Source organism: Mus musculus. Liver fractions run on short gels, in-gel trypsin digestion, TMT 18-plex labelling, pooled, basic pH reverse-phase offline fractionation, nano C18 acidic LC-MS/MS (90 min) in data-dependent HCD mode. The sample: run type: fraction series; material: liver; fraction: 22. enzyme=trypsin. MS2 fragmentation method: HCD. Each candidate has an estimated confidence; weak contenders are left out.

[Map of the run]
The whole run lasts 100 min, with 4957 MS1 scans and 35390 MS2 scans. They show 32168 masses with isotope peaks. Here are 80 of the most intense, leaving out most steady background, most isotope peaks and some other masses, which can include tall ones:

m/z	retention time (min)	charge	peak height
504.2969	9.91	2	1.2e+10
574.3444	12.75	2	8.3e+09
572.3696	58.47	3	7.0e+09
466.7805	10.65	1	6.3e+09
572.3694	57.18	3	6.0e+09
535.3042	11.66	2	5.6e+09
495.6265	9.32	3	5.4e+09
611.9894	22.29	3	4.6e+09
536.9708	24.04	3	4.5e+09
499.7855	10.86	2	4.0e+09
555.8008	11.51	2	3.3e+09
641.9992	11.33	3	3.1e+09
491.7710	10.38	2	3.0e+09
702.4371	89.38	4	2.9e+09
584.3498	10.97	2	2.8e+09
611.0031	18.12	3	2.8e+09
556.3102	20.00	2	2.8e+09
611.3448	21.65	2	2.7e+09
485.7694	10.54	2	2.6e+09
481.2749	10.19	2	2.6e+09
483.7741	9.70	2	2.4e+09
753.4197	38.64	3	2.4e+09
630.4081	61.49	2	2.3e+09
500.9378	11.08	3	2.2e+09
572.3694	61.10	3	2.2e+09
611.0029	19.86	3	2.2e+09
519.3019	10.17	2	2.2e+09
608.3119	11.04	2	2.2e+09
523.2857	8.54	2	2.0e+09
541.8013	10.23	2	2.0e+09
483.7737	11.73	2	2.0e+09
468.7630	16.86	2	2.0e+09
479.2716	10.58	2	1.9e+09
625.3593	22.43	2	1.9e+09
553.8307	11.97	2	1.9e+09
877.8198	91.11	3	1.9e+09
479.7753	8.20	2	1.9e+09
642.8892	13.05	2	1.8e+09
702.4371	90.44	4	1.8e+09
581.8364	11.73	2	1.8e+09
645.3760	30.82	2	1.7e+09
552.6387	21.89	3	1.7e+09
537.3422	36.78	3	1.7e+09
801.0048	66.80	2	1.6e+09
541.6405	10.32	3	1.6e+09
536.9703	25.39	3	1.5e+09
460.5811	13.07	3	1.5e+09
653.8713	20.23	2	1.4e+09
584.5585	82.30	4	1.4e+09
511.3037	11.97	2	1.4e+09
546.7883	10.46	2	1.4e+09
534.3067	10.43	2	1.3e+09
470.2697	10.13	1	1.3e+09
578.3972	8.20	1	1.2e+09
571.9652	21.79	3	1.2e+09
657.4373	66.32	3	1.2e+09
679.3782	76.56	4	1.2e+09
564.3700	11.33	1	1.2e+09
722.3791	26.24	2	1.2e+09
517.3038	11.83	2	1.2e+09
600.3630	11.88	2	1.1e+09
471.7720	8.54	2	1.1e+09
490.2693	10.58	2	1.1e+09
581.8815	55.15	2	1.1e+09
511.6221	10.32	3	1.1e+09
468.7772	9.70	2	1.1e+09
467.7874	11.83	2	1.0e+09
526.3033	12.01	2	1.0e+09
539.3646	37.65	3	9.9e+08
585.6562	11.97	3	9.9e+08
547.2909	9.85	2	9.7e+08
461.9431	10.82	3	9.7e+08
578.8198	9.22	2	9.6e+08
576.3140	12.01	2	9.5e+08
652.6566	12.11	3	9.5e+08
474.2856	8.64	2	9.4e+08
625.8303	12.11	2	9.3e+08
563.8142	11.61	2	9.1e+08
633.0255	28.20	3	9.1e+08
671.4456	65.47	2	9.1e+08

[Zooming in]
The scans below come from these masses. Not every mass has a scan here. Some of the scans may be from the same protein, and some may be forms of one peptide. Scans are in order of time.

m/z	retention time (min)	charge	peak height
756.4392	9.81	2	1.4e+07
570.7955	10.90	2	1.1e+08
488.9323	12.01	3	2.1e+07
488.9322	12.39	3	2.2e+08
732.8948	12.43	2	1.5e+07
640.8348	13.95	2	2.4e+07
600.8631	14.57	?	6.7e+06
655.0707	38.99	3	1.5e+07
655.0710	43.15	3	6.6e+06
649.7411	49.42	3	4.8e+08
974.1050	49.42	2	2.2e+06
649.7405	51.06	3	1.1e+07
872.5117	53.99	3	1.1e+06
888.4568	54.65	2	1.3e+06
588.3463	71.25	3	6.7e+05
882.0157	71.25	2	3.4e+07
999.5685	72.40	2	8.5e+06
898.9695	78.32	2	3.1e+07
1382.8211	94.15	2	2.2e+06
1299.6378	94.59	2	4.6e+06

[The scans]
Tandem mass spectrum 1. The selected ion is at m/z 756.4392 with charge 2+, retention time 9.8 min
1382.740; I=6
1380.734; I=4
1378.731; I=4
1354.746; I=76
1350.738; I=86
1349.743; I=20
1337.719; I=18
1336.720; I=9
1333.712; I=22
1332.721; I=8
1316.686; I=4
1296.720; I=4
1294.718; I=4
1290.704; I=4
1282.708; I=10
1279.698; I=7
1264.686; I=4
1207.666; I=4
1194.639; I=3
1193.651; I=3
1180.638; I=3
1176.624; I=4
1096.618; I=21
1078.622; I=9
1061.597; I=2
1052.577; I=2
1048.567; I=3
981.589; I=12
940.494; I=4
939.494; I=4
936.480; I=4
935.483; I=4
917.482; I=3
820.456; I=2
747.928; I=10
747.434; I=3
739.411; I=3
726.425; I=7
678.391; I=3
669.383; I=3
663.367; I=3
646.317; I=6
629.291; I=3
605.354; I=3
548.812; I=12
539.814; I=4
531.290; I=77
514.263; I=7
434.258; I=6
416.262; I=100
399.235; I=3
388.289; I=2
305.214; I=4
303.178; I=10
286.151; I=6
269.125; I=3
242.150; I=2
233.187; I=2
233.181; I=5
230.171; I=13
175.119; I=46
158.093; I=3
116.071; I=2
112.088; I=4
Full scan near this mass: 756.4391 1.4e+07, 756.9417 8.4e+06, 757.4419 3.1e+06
Annotated peaks: 175.119 y1, 303.178 y2, 416.262 y3, 531.290 y4, 646.317 y5, 1078.622 y6, 539.814 y6++, 434.258 b1, 981.589 b3, 1096.618 b4, 548.812 b4++, 605.354 b5++, 669.383 b6++, 158.093 y1-NH3, 286.151 y2-NH3, 399.235 y3-NH3, 514.263 y4-NH3, 629.291 y5-NH3, 1061.597 y6-NH3, 747.434 prec-H2O++, 747.928 prec-NH3++, 242.150 int IQ, 663.367 int K[TMTpro]DD, 112.088 imm R-NH3, 305.214 cleaved tag
Assignment: [TMTpro]-EK[TMTpro]DDIQR
Confidence: 0.99
Not ruled out: nothing close
From: Plastin-2 (Lcp1, Q61233)

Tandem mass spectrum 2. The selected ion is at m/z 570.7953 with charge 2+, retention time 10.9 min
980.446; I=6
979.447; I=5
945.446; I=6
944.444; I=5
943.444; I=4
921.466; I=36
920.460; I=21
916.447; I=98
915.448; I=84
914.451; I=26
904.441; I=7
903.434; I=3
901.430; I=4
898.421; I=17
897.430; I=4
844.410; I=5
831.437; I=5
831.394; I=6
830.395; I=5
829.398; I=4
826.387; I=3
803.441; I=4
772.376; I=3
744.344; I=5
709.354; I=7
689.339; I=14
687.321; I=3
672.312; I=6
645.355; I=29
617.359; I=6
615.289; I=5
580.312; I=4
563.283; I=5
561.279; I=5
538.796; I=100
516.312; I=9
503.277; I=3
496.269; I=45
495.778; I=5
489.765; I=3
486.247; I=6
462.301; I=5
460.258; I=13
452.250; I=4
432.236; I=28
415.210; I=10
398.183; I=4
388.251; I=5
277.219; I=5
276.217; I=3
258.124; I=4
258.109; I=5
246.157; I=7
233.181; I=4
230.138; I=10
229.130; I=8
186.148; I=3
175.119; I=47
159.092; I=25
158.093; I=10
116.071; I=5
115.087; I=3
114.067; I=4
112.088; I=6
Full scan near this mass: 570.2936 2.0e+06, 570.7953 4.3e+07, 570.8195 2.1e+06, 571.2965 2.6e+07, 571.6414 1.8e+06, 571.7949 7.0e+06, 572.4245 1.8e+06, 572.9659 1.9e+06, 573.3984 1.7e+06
Annotated peaks: 175.119 y1, 246.157 y2, 561.279 y5, 689.339 y7, 452.250 b1, 580.312 b3, 158.093 y1-NH3, 229.130 y2-NH3, 672.312 y7-NH3, 516.312 b3-CH4SO, 831.437 b6-CH4SO, 538.796 prec-CH4SO++, 112.088 imm R-NH3
Assignment: [TMTpro]-M[Oxidation]AGAM[Oxidation]PAR
Confidence: 0.90
Not ruled out: nothing close
From: Aryl hydrocarbon receptor nuclear translocator 2 (Arnt2, Q61324)

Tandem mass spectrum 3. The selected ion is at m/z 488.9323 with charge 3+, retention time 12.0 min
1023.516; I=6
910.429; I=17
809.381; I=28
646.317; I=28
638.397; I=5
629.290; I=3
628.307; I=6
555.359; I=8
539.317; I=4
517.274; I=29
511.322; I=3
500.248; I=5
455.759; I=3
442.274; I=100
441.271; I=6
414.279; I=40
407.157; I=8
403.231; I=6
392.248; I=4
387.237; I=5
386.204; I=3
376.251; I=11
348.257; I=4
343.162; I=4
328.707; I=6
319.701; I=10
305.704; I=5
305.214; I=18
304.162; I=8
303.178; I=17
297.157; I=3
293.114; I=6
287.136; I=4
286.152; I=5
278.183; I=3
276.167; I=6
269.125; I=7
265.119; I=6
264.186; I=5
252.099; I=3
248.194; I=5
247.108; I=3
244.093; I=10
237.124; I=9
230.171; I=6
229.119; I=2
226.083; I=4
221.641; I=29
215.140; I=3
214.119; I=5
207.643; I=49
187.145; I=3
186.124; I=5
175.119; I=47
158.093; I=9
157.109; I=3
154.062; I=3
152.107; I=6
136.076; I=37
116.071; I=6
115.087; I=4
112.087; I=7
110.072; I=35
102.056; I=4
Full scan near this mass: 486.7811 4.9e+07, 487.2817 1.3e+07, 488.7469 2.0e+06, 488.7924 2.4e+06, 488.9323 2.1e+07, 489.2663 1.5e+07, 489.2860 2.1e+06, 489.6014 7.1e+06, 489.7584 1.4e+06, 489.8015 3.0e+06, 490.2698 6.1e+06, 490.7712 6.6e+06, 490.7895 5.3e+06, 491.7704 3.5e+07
Annotated peaks: 175.119 y1, 304.162 y2, 403.231 y3, 517.274 y4, 646.317 y5, 809.381 y6, 910.429 y7, 1023.516 y8, 442.274 b1, 221.641 b1++, 555.359 b2, 278.183 b2++, 328.707 b3++, 157.109 y1-H2O, 158.093 y1-NH3, 286.152 y2-H2O, 287.136 y2-NH3, 386.204 y3-NH3, 500.248 y4-NH3, 628.307 y5-H2O, 629.290 y5-NH3, 638.397 b3-H2O, 319.701 b3-H2O++, 414.279 a1, 186.124 int NV-CO, 187.145 int LT-CO, 214.119 int NV, 215.140 int LT, 226.083 int EN-H2O, 229.119 int VE, 237.124 int TY-CO, 244.093 int EN, 247.108 int TY-H2O, 265.119 int TY, 293.114 int YE, 343.162 int ENV, 407.157 int YEN, 102.056 imm E, 110.072 imm H, 112.087 imm R-NH3, 136.076 imm Y, 305.214 cleaved tag
Assignment: [TMTpro]-HLTYENVER
Confidence: 0.99
Not ruled out: nothing close
From: Ras-related protein Rab-11B (Rab11b, P46638) (or a close relative)

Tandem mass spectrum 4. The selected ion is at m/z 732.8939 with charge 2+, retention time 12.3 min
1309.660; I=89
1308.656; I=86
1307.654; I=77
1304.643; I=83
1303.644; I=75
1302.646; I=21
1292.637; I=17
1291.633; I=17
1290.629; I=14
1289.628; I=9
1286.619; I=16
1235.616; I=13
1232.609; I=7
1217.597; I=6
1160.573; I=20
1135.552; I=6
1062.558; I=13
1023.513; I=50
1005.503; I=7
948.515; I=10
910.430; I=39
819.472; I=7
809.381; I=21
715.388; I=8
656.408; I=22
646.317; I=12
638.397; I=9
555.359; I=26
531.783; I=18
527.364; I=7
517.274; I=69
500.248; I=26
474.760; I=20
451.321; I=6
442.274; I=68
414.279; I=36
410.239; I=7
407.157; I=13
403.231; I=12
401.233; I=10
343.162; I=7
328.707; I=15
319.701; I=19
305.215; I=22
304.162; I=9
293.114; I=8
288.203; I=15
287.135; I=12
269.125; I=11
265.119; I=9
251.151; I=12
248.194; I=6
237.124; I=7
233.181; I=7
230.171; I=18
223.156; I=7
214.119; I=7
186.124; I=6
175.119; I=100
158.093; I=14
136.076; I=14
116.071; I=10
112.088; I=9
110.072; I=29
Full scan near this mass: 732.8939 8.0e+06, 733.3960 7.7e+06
The same neutral mass as scan 3, in a different charge state and at about the same time. Shared peaks include that scan's y1, y2, y3, y4, y5, y6, y7 and y8.
Annotated peaks: 175.119 y1, 304.162 y2, 403.231 y3, 517.274 y4, 646.317 y5, 809.381 y6, 910.430 y7, 1023.513 y8, 442.274 b1, 555.359 b2, 656.408 b3, 819.472 b4, 410.239 b4++, 948.515 b5, 474.760 b5++, 1062.558 b6, 531.783 b6++, 158.093 y1-NH3, 287.135 y2-NH3, 500.248 y4-NH3, 1005.503 y8-H2O, 638.397 b3-H2O, 401.233 b4-H2O++, 414.279 a1, 527.364 a2, 186.124 int NV-CO, 214.119 int NV, 237.124 int TY-CO, 265.119 int TY, 293.114 int YE, 343.162 int ENV, 407.157 int YEN, 110.072 imm H, 112.088 imm R-NH3, 136.076 imm Y, 305.215 cleaved tag
Assignment: [TMTpro]-HLTYENVER
Confidence: 0.99
Not ruled out: nothing close
From: Ras-related protein Rab-11B (Rab11b, P46638) (or a close relative)

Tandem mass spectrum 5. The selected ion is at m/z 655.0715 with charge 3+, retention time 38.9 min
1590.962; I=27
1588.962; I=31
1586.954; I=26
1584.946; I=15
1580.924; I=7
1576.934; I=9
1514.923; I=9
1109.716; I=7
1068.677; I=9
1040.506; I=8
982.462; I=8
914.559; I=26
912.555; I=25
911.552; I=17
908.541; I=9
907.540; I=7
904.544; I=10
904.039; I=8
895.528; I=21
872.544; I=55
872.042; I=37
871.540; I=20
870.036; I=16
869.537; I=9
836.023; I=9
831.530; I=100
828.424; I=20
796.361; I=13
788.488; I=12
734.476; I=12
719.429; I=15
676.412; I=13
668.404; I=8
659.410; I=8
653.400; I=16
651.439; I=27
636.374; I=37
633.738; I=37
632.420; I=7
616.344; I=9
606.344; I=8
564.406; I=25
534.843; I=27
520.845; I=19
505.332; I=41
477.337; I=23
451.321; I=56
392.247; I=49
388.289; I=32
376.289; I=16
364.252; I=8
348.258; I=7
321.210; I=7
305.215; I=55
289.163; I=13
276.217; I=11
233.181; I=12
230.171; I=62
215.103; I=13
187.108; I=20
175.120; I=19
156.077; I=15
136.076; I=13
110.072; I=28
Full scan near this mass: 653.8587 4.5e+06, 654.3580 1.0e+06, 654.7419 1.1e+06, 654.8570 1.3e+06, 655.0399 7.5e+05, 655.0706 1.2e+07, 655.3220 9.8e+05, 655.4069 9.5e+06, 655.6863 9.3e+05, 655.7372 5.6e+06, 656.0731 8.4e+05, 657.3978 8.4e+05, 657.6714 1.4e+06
Annotated peaks: 451.321 y1, 564.406 y2, 651.439 y3, 895.528 y5, 392.247 b1, 505.332 b2, 636.374 b3, 1068.677 b4, 534.843 b4++, 734.476 y4-CH4SO, 831.530 y5-CH4SO, 364.252 a1, 477.337 a2, 633.738 prec-CH4SO+++, 305.215 cleaved tag
Assignment: [TMTpro]-SIMK[TMTpro]PM[Oxidation]SLK[TMTpro]
Confidence: 0.99
Not ruled out: nothing close
From: 3-hydroxyanthranilate 3,4-dioxygenase (Haao, Q78JT3)

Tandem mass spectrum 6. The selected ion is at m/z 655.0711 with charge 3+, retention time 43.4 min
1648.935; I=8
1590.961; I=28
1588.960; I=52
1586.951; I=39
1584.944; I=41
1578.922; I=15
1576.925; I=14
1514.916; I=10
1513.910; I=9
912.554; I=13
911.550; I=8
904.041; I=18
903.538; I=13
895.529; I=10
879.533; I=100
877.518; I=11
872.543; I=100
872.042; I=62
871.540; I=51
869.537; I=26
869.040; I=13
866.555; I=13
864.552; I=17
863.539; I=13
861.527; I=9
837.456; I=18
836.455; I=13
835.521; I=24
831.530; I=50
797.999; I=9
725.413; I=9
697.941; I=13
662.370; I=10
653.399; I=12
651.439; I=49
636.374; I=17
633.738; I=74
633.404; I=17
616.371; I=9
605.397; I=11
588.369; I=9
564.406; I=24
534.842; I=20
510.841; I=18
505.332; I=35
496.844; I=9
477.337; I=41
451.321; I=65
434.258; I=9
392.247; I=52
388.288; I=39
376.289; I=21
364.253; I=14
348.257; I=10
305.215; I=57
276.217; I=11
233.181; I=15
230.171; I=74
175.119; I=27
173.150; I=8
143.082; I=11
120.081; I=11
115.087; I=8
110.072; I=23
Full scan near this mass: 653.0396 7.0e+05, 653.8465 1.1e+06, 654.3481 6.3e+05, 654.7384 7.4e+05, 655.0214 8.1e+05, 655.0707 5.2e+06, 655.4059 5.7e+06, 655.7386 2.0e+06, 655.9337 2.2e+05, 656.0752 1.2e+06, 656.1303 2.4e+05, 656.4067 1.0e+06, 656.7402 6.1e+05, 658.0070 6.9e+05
Same precursor as scan 5, but 5 min later. The peaks in common include that scan's b1, b2, b3, b4++, y1, y2, y3 and y5.
Annotated peaks: 451.321 y1, 564.406 y2, 651.439 y3, 895.529 y5, 392.247 b1, 505.332 b2, 636.374 b3, 534.842 b4++, 831.530 y5-CH4SO, 877.518 y5-H2O, 364.253 a1, 477.337 a2, 633.738 prec-CH4SO+++, 305.215 cleaved tag
Assignment: [TMTpro]-SIMK[TMTpro]PM[Oxidation]SLK[TMTpro]
Confidence: 0.98
Not ruled out: nothing close
From: 3-hydroxyanthranilate 3,4-dioxygenase (Haao, Q78JT3)

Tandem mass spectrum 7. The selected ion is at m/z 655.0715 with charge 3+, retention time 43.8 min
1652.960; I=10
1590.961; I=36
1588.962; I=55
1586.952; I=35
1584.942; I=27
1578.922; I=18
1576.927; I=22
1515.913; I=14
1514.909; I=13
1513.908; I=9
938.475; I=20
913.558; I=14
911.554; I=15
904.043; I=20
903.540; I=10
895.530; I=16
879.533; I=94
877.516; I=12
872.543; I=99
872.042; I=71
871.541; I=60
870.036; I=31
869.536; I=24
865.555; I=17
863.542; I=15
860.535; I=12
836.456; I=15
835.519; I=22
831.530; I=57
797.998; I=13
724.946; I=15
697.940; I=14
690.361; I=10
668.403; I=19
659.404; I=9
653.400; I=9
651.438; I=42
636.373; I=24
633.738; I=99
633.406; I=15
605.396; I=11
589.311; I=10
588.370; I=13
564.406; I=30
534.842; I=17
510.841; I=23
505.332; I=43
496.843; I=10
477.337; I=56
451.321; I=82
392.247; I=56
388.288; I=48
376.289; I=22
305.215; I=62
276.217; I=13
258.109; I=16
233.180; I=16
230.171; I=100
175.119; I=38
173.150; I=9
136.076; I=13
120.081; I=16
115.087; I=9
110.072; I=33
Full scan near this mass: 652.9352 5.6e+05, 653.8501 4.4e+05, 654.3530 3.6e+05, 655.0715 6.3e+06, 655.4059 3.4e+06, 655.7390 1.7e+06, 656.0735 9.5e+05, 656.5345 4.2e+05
The same precursor as scan 5, but 5 min later. The peaks in common include that scan's b1, b2, b3, b4++, y1, y2, y3 and y5.
Annotated peaks: 451.321 y1, 564.406 y2, 651.438 y3, 895.530 y5, 392.247 b1, 505.332 b2, 636.373 b3, 534.842 b4++, 831.530 y5-CH4SO, 877.516 y5-H2O, 477.337 a2, 633.738 prec-CH4SO+++, 305.215 cleaved tag
Assignment: [TMTpro]-SIMK[TMTpro]PM[Oxidation]SLK[TMTpro]
Confidence: 0.99
Not ruled out: nothing close
From: 3-hydroxyanthranilate 3,4-dioxygenase (Haao, Q78JT3)

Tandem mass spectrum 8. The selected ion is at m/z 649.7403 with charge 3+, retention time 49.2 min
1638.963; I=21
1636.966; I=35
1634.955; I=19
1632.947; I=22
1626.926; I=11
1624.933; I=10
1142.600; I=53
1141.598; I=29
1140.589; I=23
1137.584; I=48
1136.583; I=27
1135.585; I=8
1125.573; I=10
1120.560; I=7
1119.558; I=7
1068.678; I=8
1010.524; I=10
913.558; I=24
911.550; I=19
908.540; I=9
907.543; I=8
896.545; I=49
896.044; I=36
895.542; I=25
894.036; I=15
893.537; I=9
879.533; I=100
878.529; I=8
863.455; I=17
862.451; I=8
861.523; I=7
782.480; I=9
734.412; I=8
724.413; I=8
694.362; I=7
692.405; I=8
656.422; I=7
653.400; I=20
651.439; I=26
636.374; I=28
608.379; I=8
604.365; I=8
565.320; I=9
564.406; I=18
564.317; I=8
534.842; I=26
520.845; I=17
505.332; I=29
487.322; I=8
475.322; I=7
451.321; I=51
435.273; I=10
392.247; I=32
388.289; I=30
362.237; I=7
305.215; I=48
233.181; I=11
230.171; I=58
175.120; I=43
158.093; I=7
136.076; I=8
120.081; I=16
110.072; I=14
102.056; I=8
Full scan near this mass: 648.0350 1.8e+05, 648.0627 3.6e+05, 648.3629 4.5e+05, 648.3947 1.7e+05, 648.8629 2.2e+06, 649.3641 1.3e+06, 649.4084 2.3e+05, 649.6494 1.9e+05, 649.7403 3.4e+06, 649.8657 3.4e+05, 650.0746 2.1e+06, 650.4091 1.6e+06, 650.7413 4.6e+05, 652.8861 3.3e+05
Relative to scan 6, this peptide measures about 15.99 Da lighter. The peaks in common include scan 6's b1, b2, b3, b4++, y1, y2 and y3. Shifted by that mass: that scan's y5 to 879.533.
Annotated peaks: 451.321 y1, 564.406 y2, 651.439 y3, 782.480 y4, 879.533 y5, 656.422 y6++, 392.247 b1, 505.332 b2, 636.374 b3, 1068.678 b4, 534.842 b4++, 692.405 b7++, 861.523 y5-H2O, 487.322 b2-H2O, 608.379 a3, 305.215 cleaved tag
Assignment: [TMTpro]-SIMK[TMTpro]PMSLK[TMTpro]
Confidence: 0.99
Not ruled out: nothing close
From: 3-hydroxyanthranilate 3,4-dioxygenase (Haao, Q78JT3)

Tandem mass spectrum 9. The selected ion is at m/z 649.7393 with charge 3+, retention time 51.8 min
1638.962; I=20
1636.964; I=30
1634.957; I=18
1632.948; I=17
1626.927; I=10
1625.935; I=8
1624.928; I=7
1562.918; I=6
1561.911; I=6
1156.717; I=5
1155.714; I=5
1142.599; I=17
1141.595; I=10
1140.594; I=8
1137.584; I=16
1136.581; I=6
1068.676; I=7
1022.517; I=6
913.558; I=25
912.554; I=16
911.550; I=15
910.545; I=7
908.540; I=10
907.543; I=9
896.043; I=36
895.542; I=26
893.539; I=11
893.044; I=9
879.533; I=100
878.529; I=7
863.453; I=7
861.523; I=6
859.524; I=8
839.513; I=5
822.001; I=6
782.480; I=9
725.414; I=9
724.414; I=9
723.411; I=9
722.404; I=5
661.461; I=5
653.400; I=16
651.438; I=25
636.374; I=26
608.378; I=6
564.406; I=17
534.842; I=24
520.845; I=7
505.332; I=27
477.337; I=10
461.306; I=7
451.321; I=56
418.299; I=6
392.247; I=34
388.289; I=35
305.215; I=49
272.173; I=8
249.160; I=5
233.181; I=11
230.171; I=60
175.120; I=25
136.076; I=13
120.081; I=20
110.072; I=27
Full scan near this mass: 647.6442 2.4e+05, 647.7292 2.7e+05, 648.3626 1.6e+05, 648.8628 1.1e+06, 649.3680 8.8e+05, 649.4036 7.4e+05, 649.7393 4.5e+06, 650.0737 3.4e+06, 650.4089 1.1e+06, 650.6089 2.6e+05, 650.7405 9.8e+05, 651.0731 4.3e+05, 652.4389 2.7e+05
The same precursor as scan 8, but 3 min later. Shared peaks include scan 8's b3, b4, b4++, y1, y2, y3, y4 and y5.
Annotated peaks: 451.321 y1, 564.406 y2, 651.438 y3, 782.480 y4, 879.533 y5, 392.247 b1, 505.332 b2, 636.374 b3, 1068.676 b4, 534.842 b4++, 861.523 y5-H2O, 477.337 a2, 608.378 a3, 305.215 cleaved tag
Assignment: [TMTpro]-SIMK[TMTpro]PMSLK[TMTpro]
Confidence: 0.99
Not ruled out: nothing close
From: 3-hydroxyanthranilate 3,4-dioxygenase (Haao, Q78JT3)

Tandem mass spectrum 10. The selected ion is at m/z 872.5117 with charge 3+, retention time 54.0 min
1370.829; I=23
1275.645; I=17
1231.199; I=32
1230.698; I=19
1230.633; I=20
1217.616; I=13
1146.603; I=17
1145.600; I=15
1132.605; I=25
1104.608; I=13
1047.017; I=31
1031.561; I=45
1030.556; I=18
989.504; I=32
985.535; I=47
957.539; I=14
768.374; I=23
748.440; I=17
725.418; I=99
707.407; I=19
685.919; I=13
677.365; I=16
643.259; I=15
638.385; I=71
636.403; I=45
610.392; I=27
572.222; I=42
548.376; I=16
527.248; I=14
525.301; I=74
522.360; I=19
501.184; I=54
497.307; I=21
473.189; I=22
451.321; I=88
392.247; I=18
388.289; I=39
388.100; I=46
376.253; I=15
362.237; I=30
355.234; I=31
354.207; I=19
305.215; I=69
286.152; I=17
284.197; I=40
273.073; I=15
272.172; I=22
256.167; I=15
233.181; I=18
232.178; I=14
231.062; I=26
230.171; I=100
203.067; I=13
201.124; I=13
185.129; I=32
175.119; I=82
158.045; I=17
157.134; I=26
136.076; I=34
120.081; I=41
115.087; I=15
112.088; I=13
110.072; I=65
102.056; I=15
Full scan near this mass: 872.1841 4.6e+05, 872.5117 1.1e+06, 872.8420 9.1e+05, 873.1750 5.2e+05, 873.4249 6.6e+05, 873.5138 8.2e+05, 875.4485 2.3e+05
Annotated peaks: 451.321 y1, 636.403 y3, 1370.829 y7, 685.919 y7++, 362.237 b1, 525.301 b2, 638.385 b3, 725.418 b4, 985.535 b6, 1132.605 b7, 707.407 b4-H2O, 497.307 a2, 610.392 a3, 957.539 a6, 1104.608 a7, 120.081 imm F, 136.076 imm Y, 305.215 cleaved tag
Assignment: [TMTpro]-GYISPYFINTSK[TMTpro]GQK[TMTpro]
Confidence: 0.99
Not ruled out: nothing close
From: 60 kDa heat shock protein, mitochondrial (Hspd1, P63038)

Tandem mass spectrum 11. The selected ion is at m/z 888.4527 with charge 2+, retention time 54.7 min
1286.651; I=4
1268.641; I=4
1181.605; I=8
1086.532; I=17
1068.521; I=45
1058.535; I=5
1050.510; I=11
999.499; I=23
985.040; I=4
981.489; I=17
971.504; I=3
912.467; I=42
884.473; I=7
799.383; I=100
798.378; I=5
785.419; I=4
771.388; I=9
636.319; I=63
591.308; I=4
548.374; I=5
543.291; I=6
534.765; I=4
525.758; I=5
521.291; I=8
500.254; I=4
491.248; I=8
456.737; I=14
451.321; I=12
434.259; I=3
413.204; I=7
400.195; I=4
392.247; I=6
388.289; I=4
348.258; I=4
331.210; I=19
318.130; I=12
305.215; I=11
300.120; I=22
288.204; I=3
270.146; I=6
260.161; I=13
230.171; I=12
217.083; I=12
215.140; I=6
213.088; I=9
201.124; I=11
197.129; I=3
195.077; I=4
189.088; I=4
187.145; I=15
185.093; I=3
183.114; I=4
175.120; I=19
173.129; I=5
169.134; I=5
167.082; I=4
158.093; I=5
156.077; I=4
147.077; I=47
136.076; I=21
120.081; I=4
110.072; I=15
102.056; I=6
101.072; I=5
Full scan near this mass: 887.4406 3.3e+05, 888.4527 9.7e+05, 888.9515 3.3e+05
Annotated peaks: 147.077 y1, 260.161 y2, 392.247 b1, 521.291 b2, 636.319 b3, 799.383 b4, 912.467 b5, 999.499 b6, 1086.532 b7, 1286.651 b9, 981.489 b6-H2O, 1068.521 b7-H2O, 1181.605 b8-H2O, 1268.641 b9-H2O, 771.388 a4, 884.473 a5, 971.504 a6, 1058.535 a7, 173.129 int LS-CO, 183.114 int LS-H2O, 187.145 int TI-CO, 189.088 int SE-CO, 197.129 int TI-H2O, 201.124 int LS, 215.140 int TI, 217.083 int SE, 300.120 int SET-H2O, 318.130 int SET, 101.072 imm Q, 102.056 imm E, 136.076 imm Y, 305.215 cleaved tag
Assignment: [TMTpro]-SEDYLSSISETIQ
Confidence: 0.99
Not ruled out: nothing close
From: Alpha-tocopherol transfer protein (Ttpa, Q8BWP5)

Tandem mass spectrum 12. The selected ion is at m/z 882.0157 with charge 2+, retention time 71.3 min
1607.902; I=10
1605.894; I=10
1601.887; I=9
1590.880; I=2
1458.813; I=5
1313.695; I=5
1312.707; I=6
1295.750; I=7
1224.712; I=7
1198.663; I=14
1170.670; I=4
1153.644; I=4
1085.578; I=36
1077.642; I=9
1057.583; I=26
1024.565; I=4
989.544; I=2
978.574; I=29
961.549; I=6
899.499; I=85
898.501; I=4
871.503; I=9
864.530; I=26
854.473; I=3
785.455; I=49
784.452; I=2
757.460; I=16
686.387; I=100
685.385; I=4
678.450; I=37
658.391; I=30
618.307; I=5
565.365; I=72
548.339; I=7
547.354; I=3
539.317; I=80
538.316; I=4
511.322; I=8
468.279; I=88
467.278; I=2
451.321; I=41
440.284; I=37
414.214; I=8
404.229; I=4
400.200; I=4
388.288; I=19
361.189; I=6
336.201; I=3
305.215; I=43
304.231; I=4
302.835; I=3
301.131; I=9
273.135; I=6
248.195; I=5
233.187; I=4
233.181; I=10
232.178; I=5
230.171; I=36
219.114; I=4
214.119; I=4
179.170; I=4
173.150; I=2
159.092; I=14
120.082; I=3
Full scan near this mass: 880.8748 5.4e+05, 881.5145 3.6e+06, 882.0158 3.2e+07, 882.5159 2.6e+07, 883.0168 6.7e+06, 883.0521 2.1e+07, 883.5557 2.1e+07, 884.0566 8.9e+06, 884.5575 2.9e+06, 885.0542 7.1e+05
Annotated peaks: 451.321 y1, 565.365 y2, 678.450 y3, 864.530 y4, 978.574 y5, 1077.642 y6, 1224.712 y7, 1295.750 y8, 468.279 b1, 539.317 b2, 686.387 b3, 785.455 b4, 899.499 b5, 1085.578 b6, 1198.663 b7, 1312.707 b8, 547.354 y2-H2O, 548.339 y2-NH3, 961.549 y5-NH3, 440.284 a1, 511.322 a2, 658.391 a3, 757.460 a4, 871.503 a5, 1057.583 a6, 1170.670 a7, 214.119 int VN, 219.114 int AF, 273.135 int NW-CO, 301.131 int NW, 361.189 int FVN, 400.200 int VNW, 414.214 int NWI, 120.082 imm F, 159.092 imm W, 305.215 cleaved tag
Assignment: [TMTpro]-YAFVNWINK[TMTpro]
Confidence: 0.99
Not ruled out: nothing close
From: Plastin-2 (Lcp1, Q61233) (or a close relative)

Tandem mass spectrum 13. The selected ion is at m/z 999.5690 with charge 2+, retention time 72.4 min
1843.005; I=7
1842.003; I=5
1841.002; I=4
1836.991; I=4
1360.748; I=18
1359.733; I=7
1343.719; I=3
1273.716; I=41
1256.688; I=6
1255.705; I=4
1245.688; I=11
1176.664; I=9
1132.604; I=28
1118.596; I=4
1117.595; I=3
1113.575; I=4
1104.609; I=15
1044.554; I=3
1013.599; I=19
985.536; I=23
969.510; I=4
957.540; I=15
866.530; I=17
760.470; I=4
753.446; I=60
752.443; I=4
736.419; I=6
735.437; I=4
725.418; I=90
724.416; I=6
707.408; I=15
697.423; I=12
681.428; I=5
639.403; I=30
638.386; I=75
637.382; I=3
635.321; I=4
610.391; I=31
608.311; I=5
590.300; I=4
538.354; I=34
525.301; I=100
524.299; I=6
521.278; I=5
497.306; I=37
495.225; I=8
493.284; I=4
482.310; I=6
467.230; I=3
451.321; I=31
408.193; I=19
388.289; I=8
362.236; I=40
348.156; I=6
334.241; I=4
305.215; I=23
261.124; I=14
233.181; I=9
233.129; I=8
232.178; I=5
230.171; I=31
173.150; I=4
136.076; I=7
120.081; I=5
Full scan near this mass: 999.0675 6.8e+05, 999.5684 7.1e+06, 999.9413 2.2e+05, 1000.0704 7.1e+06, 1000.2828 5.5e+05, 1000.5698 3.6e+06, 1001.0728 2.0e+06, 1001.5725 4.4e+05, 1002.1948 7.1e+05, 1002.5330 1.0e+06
Against scan 10, the neutral mass is about 617.39 Da lighter. Shared peaks include that scan's b1, b2, b3, b4, b6, b7 and y1. Shifted by that mass: that scan's y7 to 753.446 (y4 here).
Annotated peaks: 451.321 y1, 538.354 y2, 639.403 y3, 753.446 y4, 866.530 y5, 1013.599 y6, 1176.664 y7, 1273.716 y8, 1360.748 y9, 362.236 b1, 525.301 b2, 638.386 b3, 725.418 b4, 985.536 b6, 1132.604 b7, 1245.688 b8, 1359.733 b9, 735.437 y4-H2O, 736.419 y4-NH3, 1255.705 y8-H2O, 1256.688 y8-NH3, 1343.719 y9-NH3, 707.408 b4-H2O, 334.241 a1, 497.306 a2, 610.391 a3, 697.423 a4, 957.540 a6, 1104.609 a7, 233.129 int PY-CO, 261.124 int PY, 348.156 int SPY, 408.193 int PYF, 495.225 int SPYF, 521.278 int PYFI, 635.321 int PYFIN, 120.081 imm F, 136.076 imm Y, 305.215 cleaved tag
Assignment: [TMTpro]-GYISPYFINTSK[TMTpro]
Confidence: 0.99
Not ruled out: nothing close
From: 60 kDa heat shock protein, mitochondrial (Hspd1, P63038)

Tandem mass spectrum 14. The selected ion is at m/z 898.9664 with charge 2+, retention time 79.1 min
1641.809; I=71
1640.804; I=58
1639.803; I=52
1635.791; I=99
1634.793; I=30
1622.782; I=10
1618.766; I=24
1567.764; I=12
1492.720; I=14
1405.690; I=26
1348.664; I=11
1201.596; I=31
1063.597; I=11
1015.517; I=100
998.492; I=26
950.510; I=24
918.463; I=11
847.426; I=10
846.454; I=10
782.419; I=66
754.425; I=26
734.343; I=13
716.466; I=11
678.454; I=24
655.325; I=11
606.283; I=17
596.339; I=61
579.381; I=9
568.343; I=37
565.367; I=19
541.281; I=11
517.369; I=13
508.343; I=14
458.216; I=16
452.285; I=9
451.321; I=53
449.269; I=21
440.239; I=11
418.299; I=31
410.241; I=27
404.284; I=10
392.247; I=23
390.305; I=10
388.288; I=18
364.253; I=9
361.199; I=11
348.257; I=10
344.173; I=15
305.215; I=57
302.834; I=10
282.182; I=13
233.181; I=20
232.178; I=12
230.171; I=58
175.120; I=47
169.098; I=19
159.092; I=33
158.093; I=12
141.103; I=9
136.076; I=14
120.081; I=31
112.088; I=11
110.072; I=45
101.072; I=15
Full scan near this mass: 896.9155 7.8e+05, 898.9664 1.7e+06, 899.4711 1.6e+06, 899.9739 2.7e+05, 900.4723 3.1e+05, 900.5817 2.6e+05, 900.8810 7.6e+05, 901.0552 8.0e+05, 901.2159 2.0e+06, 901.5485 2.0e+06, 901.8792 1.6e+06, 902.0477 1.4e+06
Annotated peaks: 175.120 y1, 361.199 y2, 606.283 y4, 734.343 y5, 847.426 y6, 918.463 y7, 1015.517 y8, 1201.596 y9, 1348.664 y10, 1405.690 y11, 392.247 b1, 449.269 b2, 596.339 b3, 782.419 b4, 950.510 b6, 1063.597 b7, 158.093 y1-NH3, 344.173 y2-NH3, 458.216 y3-NH3, 998.492 y8-NH3, 364.253 a1, 568.343 a3, 754.425 a4, 141.103 int PA-CO, 169.098 int PA, 282.182 int PAL, 410.241 int PALQ, 541.281 int PALQM, 655.325 int PALQMN, 101.072 imm Q, 112.088 imm R-NH3, 120.081 imm F, 159.092 imm W, 305.215 cleaved tag
Assignment: [TMTpro]-SGFWPALQMNWR
Confidence: 0.99
Not ruled out: nothing close
From: Peroxisomal membrane protein 2 (Pxmp2, P42925)

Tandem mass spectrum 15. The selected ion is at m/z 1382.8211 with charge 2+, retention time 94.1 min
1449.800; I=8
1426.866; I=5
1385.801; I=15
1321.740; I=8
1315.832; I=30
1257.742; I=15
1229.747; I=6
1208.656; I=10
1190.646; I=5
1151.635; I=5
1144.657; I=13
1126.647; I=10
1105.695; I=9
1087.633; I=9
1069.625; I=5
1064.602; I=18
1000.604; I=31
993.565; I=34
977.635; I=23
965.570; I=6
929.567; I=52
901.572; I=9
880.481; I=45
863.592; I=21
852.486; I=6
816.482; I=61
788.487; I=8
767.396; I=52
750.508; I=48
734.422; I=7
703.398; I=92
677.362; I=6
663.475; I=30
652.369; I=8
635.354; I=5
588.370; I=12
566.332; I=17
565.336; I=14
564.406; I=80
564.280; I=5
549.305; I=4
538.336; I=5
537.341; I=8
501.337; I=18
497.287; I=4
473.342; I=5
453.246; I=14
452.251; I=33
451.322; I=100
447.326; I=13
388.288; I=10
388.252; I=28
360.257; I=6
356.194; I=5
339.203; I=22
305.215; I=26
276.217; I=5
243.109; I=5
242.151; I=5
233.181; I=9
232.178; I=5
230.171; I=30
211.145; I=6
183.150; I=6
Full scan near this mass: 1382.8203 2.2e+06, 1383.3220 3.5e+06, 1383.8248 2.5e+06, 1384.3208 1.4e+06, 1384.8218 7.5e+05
Annotated peaks: 451.322 y1, 564.406 y2, 663.475 y3, 750.508 y4, 863.592 y5, 977.635 y6, 1105.695 y7, 1315.832 y9, 452.251 b1, 565.336 b2, 652.369 b3, 767.396 b4, 880.481 b5, 993.565 b6, 1064.602 b7, 1151.635 b8, 1208.656 b9, 1321.740 b10, 1449.800 b11, 1426.866 y10-NH3, 501.337 b2-CH4SO, 588.370 b3-CH4SO, 703.398 b4-CH4SO, 816.482 b5-CH4SO, 929.567 b6-CH4SO, 1000.604 b7-CH4SO, 1087.633 b8-CH4SO, 1144.657 b9-CH4SO, 1190.646 b9-H2O, 1257.742 b10-CH4SO, 1385.801 b11-CH4SO, 537.341 a2, 852.486 a5, 965.570 a6, 183.150 int PL-CO, 211.145 int PL, 242.151 int IQ, 243.109 int QN, 339.203 int IQP, 356.194 int LQN, 453.246 int PLQN, 566.332 int PLQNL, 305.215 cleaved tag
Assignment: [TMTpro]-M[Oxidation]ISDLIASGIQPLQNLSVLK[TMTpro]
Confidence: 0.99
Not ruled out: nothing close
From: Maleylacetoacetate isomerase (Gstz1, Q9WVL0)

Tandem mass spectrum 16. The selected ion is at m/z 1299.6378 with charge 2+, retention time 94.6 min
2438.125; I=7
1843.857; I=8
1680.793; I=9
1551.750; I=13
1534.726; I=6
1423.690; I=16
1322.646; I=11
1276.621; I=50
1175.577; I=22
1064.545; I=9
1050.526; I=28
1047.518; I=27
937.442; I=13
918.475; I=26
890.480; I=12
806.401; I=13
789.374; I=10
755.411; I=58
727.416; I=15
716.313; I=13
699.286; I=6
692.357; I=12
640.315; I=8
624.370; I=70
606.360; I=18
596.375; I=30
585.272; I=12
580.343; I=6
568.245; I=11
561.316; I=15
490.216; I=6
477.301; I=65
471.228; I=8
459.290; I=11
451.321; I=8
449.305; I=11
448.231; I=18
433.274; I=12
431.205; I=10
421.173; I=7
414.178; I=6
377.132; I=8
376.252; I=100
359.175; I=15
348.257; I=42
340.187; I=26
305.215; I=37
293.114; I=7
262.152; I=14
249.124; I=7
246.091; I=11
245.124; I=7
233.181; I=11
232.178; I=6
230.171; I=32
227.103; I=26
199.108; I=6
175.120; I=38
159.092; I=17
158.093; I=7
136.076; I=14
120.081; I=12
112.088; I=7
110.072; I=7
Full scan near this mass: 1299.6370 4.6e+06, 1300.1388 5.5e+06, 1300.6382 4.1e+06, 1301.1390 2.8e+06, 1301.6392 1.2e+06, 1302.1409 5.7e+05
Annotated peaks: 175.120 y1, 262.152 y2, 448.231 y3, 561.316 y4, 692.357 y5, 806.401 y6, 937.442 y7, 1050.526 y8, 1276.621 y10, 1423.690 y11, 1551.750 y12, 1680.793 y13, 1843.857 y14, 376.252 b1, 477.301 b2, 624.370 b3, 755.411 b4, 918.475 b5, 1047.518 b6, 1175.577 b7, 1322.646 b8, 158.093 y1-NH3, 245.124 y2-NH3, 431.205 y3-NH3, 789.374 y6-NH3, 1534.726 y12-NH3, 459.290 b2-H2O, 606.360 b3-H2O, 348.257 a1, 449.305 a2, 596.375 a3, 727.416 a4, 890.480 a5, 199.108 int PE-CO, 227.103 int PE, 246.091 int MN, 249.124 int TF, 293.114 int YE, 340.187 int PEL, 359.175 int LMN, 377.132 int MNM, 421.173 int YEQ, 471.228 int PELM, 490.216 int LMNM, 568.245 int YEQF, 585.272 int PELMN, 716.313 int PELMNM, 112.088 imm R-NH3, 120.081 imm F, 136.076 imm Y, 159.092 imm W, 305.215 cleaved tag
Assignment: [TMTpro]-ATFMYEQFPELMNMLWSR
Confidence: 0.99
Not ruled out: nothing close
From: Clathrin interactor 1 (Clint1, Q99KN9)

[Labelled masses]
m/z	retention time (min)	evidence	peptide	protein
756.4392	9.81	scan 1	[TMTpro]-EK[TMTpro]DDIQR	Lcp1
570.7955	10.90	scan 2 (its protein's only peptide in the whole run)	[TMTpro]-M[Oxidation]AGAM[Oxidation]PAR	Arnt2 (rests on one peptide)
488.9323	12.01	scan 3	[TMTpro]-HLTYENVER	Rab11b (or a close relative)
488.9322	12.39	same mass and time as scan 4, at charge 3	[TMTpro]-HLTYENVER	Rab11b (or a close relative)
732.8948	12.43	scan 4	[TMTpro]-HLTYENVER	Rab11b (or a close relative)
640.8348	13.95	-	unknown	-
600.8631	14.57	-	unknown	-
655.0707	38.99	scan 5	[TMTpro]-SIMK[TMTpro]PM[Oxidation]SLK[TMTpro]	Haao
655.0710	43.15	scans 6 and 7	[TMTpro]-SIMK[TMTpro]PM[Oxidation]SLK[TMTpro]	Haao
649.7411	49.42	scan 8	[TMTpro]-SIMK[TMTpro]PMSLK[TMTpro]	Haao
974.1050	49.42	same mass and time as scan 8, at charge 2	[TMTpro]-SIMK[TMTpro]PMSLK[TMTpro]	Haao
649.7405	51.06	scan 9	[TMTpro]-SIMK[TMTpro]PMSLK[TMTpro]	Haao
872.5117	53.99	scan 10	[TMTpro]-GYISPYFINTSK[TMTpro]GQK[TMTpro]	Hspd1
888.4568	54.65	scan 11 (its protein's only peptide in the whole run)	[TMTpro]-SEDYLSSISETIQ	Ttpa (rests on one peptide)
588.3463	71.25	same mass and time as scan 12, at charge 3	[TMTpro]-YAFVNWINK[TMTpro]	Lcp1 (or a close relative)
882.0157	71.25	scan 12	[TMTpro]-YAFVNWINK[TMTpro]	Lcp1 (or a close relative)
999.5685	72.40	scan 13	[TMTpro]-GYISPYFINTSK[TMTpro]	Hspd1
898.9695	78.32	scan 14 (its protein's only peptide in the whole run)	[TMTpro]-SGFWPALQMNWR	Pxmp2 (rests on one peptide)
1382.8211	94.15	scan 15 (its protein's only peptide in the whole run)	[TMTpro]-M[Oxidation]ISDLIASGIQPLQNLSVLK[TMTpro]	Gstz1 (rests on one peptide)
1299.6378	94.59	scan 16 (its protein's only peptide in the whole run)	[TMTpro]-ATFMYEQFPELMNMLWSR	Clint1 (rests on one peptide)

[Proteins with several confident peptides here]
- Scans 1 and 12: 2 peptides of Plastin-2 (Lcp1, Q61233). These scans cover residues 124-132 and 327-333 of its 627 residues. 1 of the peptides could also come from a close relative.
- Scans 10 and 13: 2 peptides of 60 kDa heat shock protein, mitochondrial (Hspd1, P63038). These scans cover residues 222-236 of its 573 residues.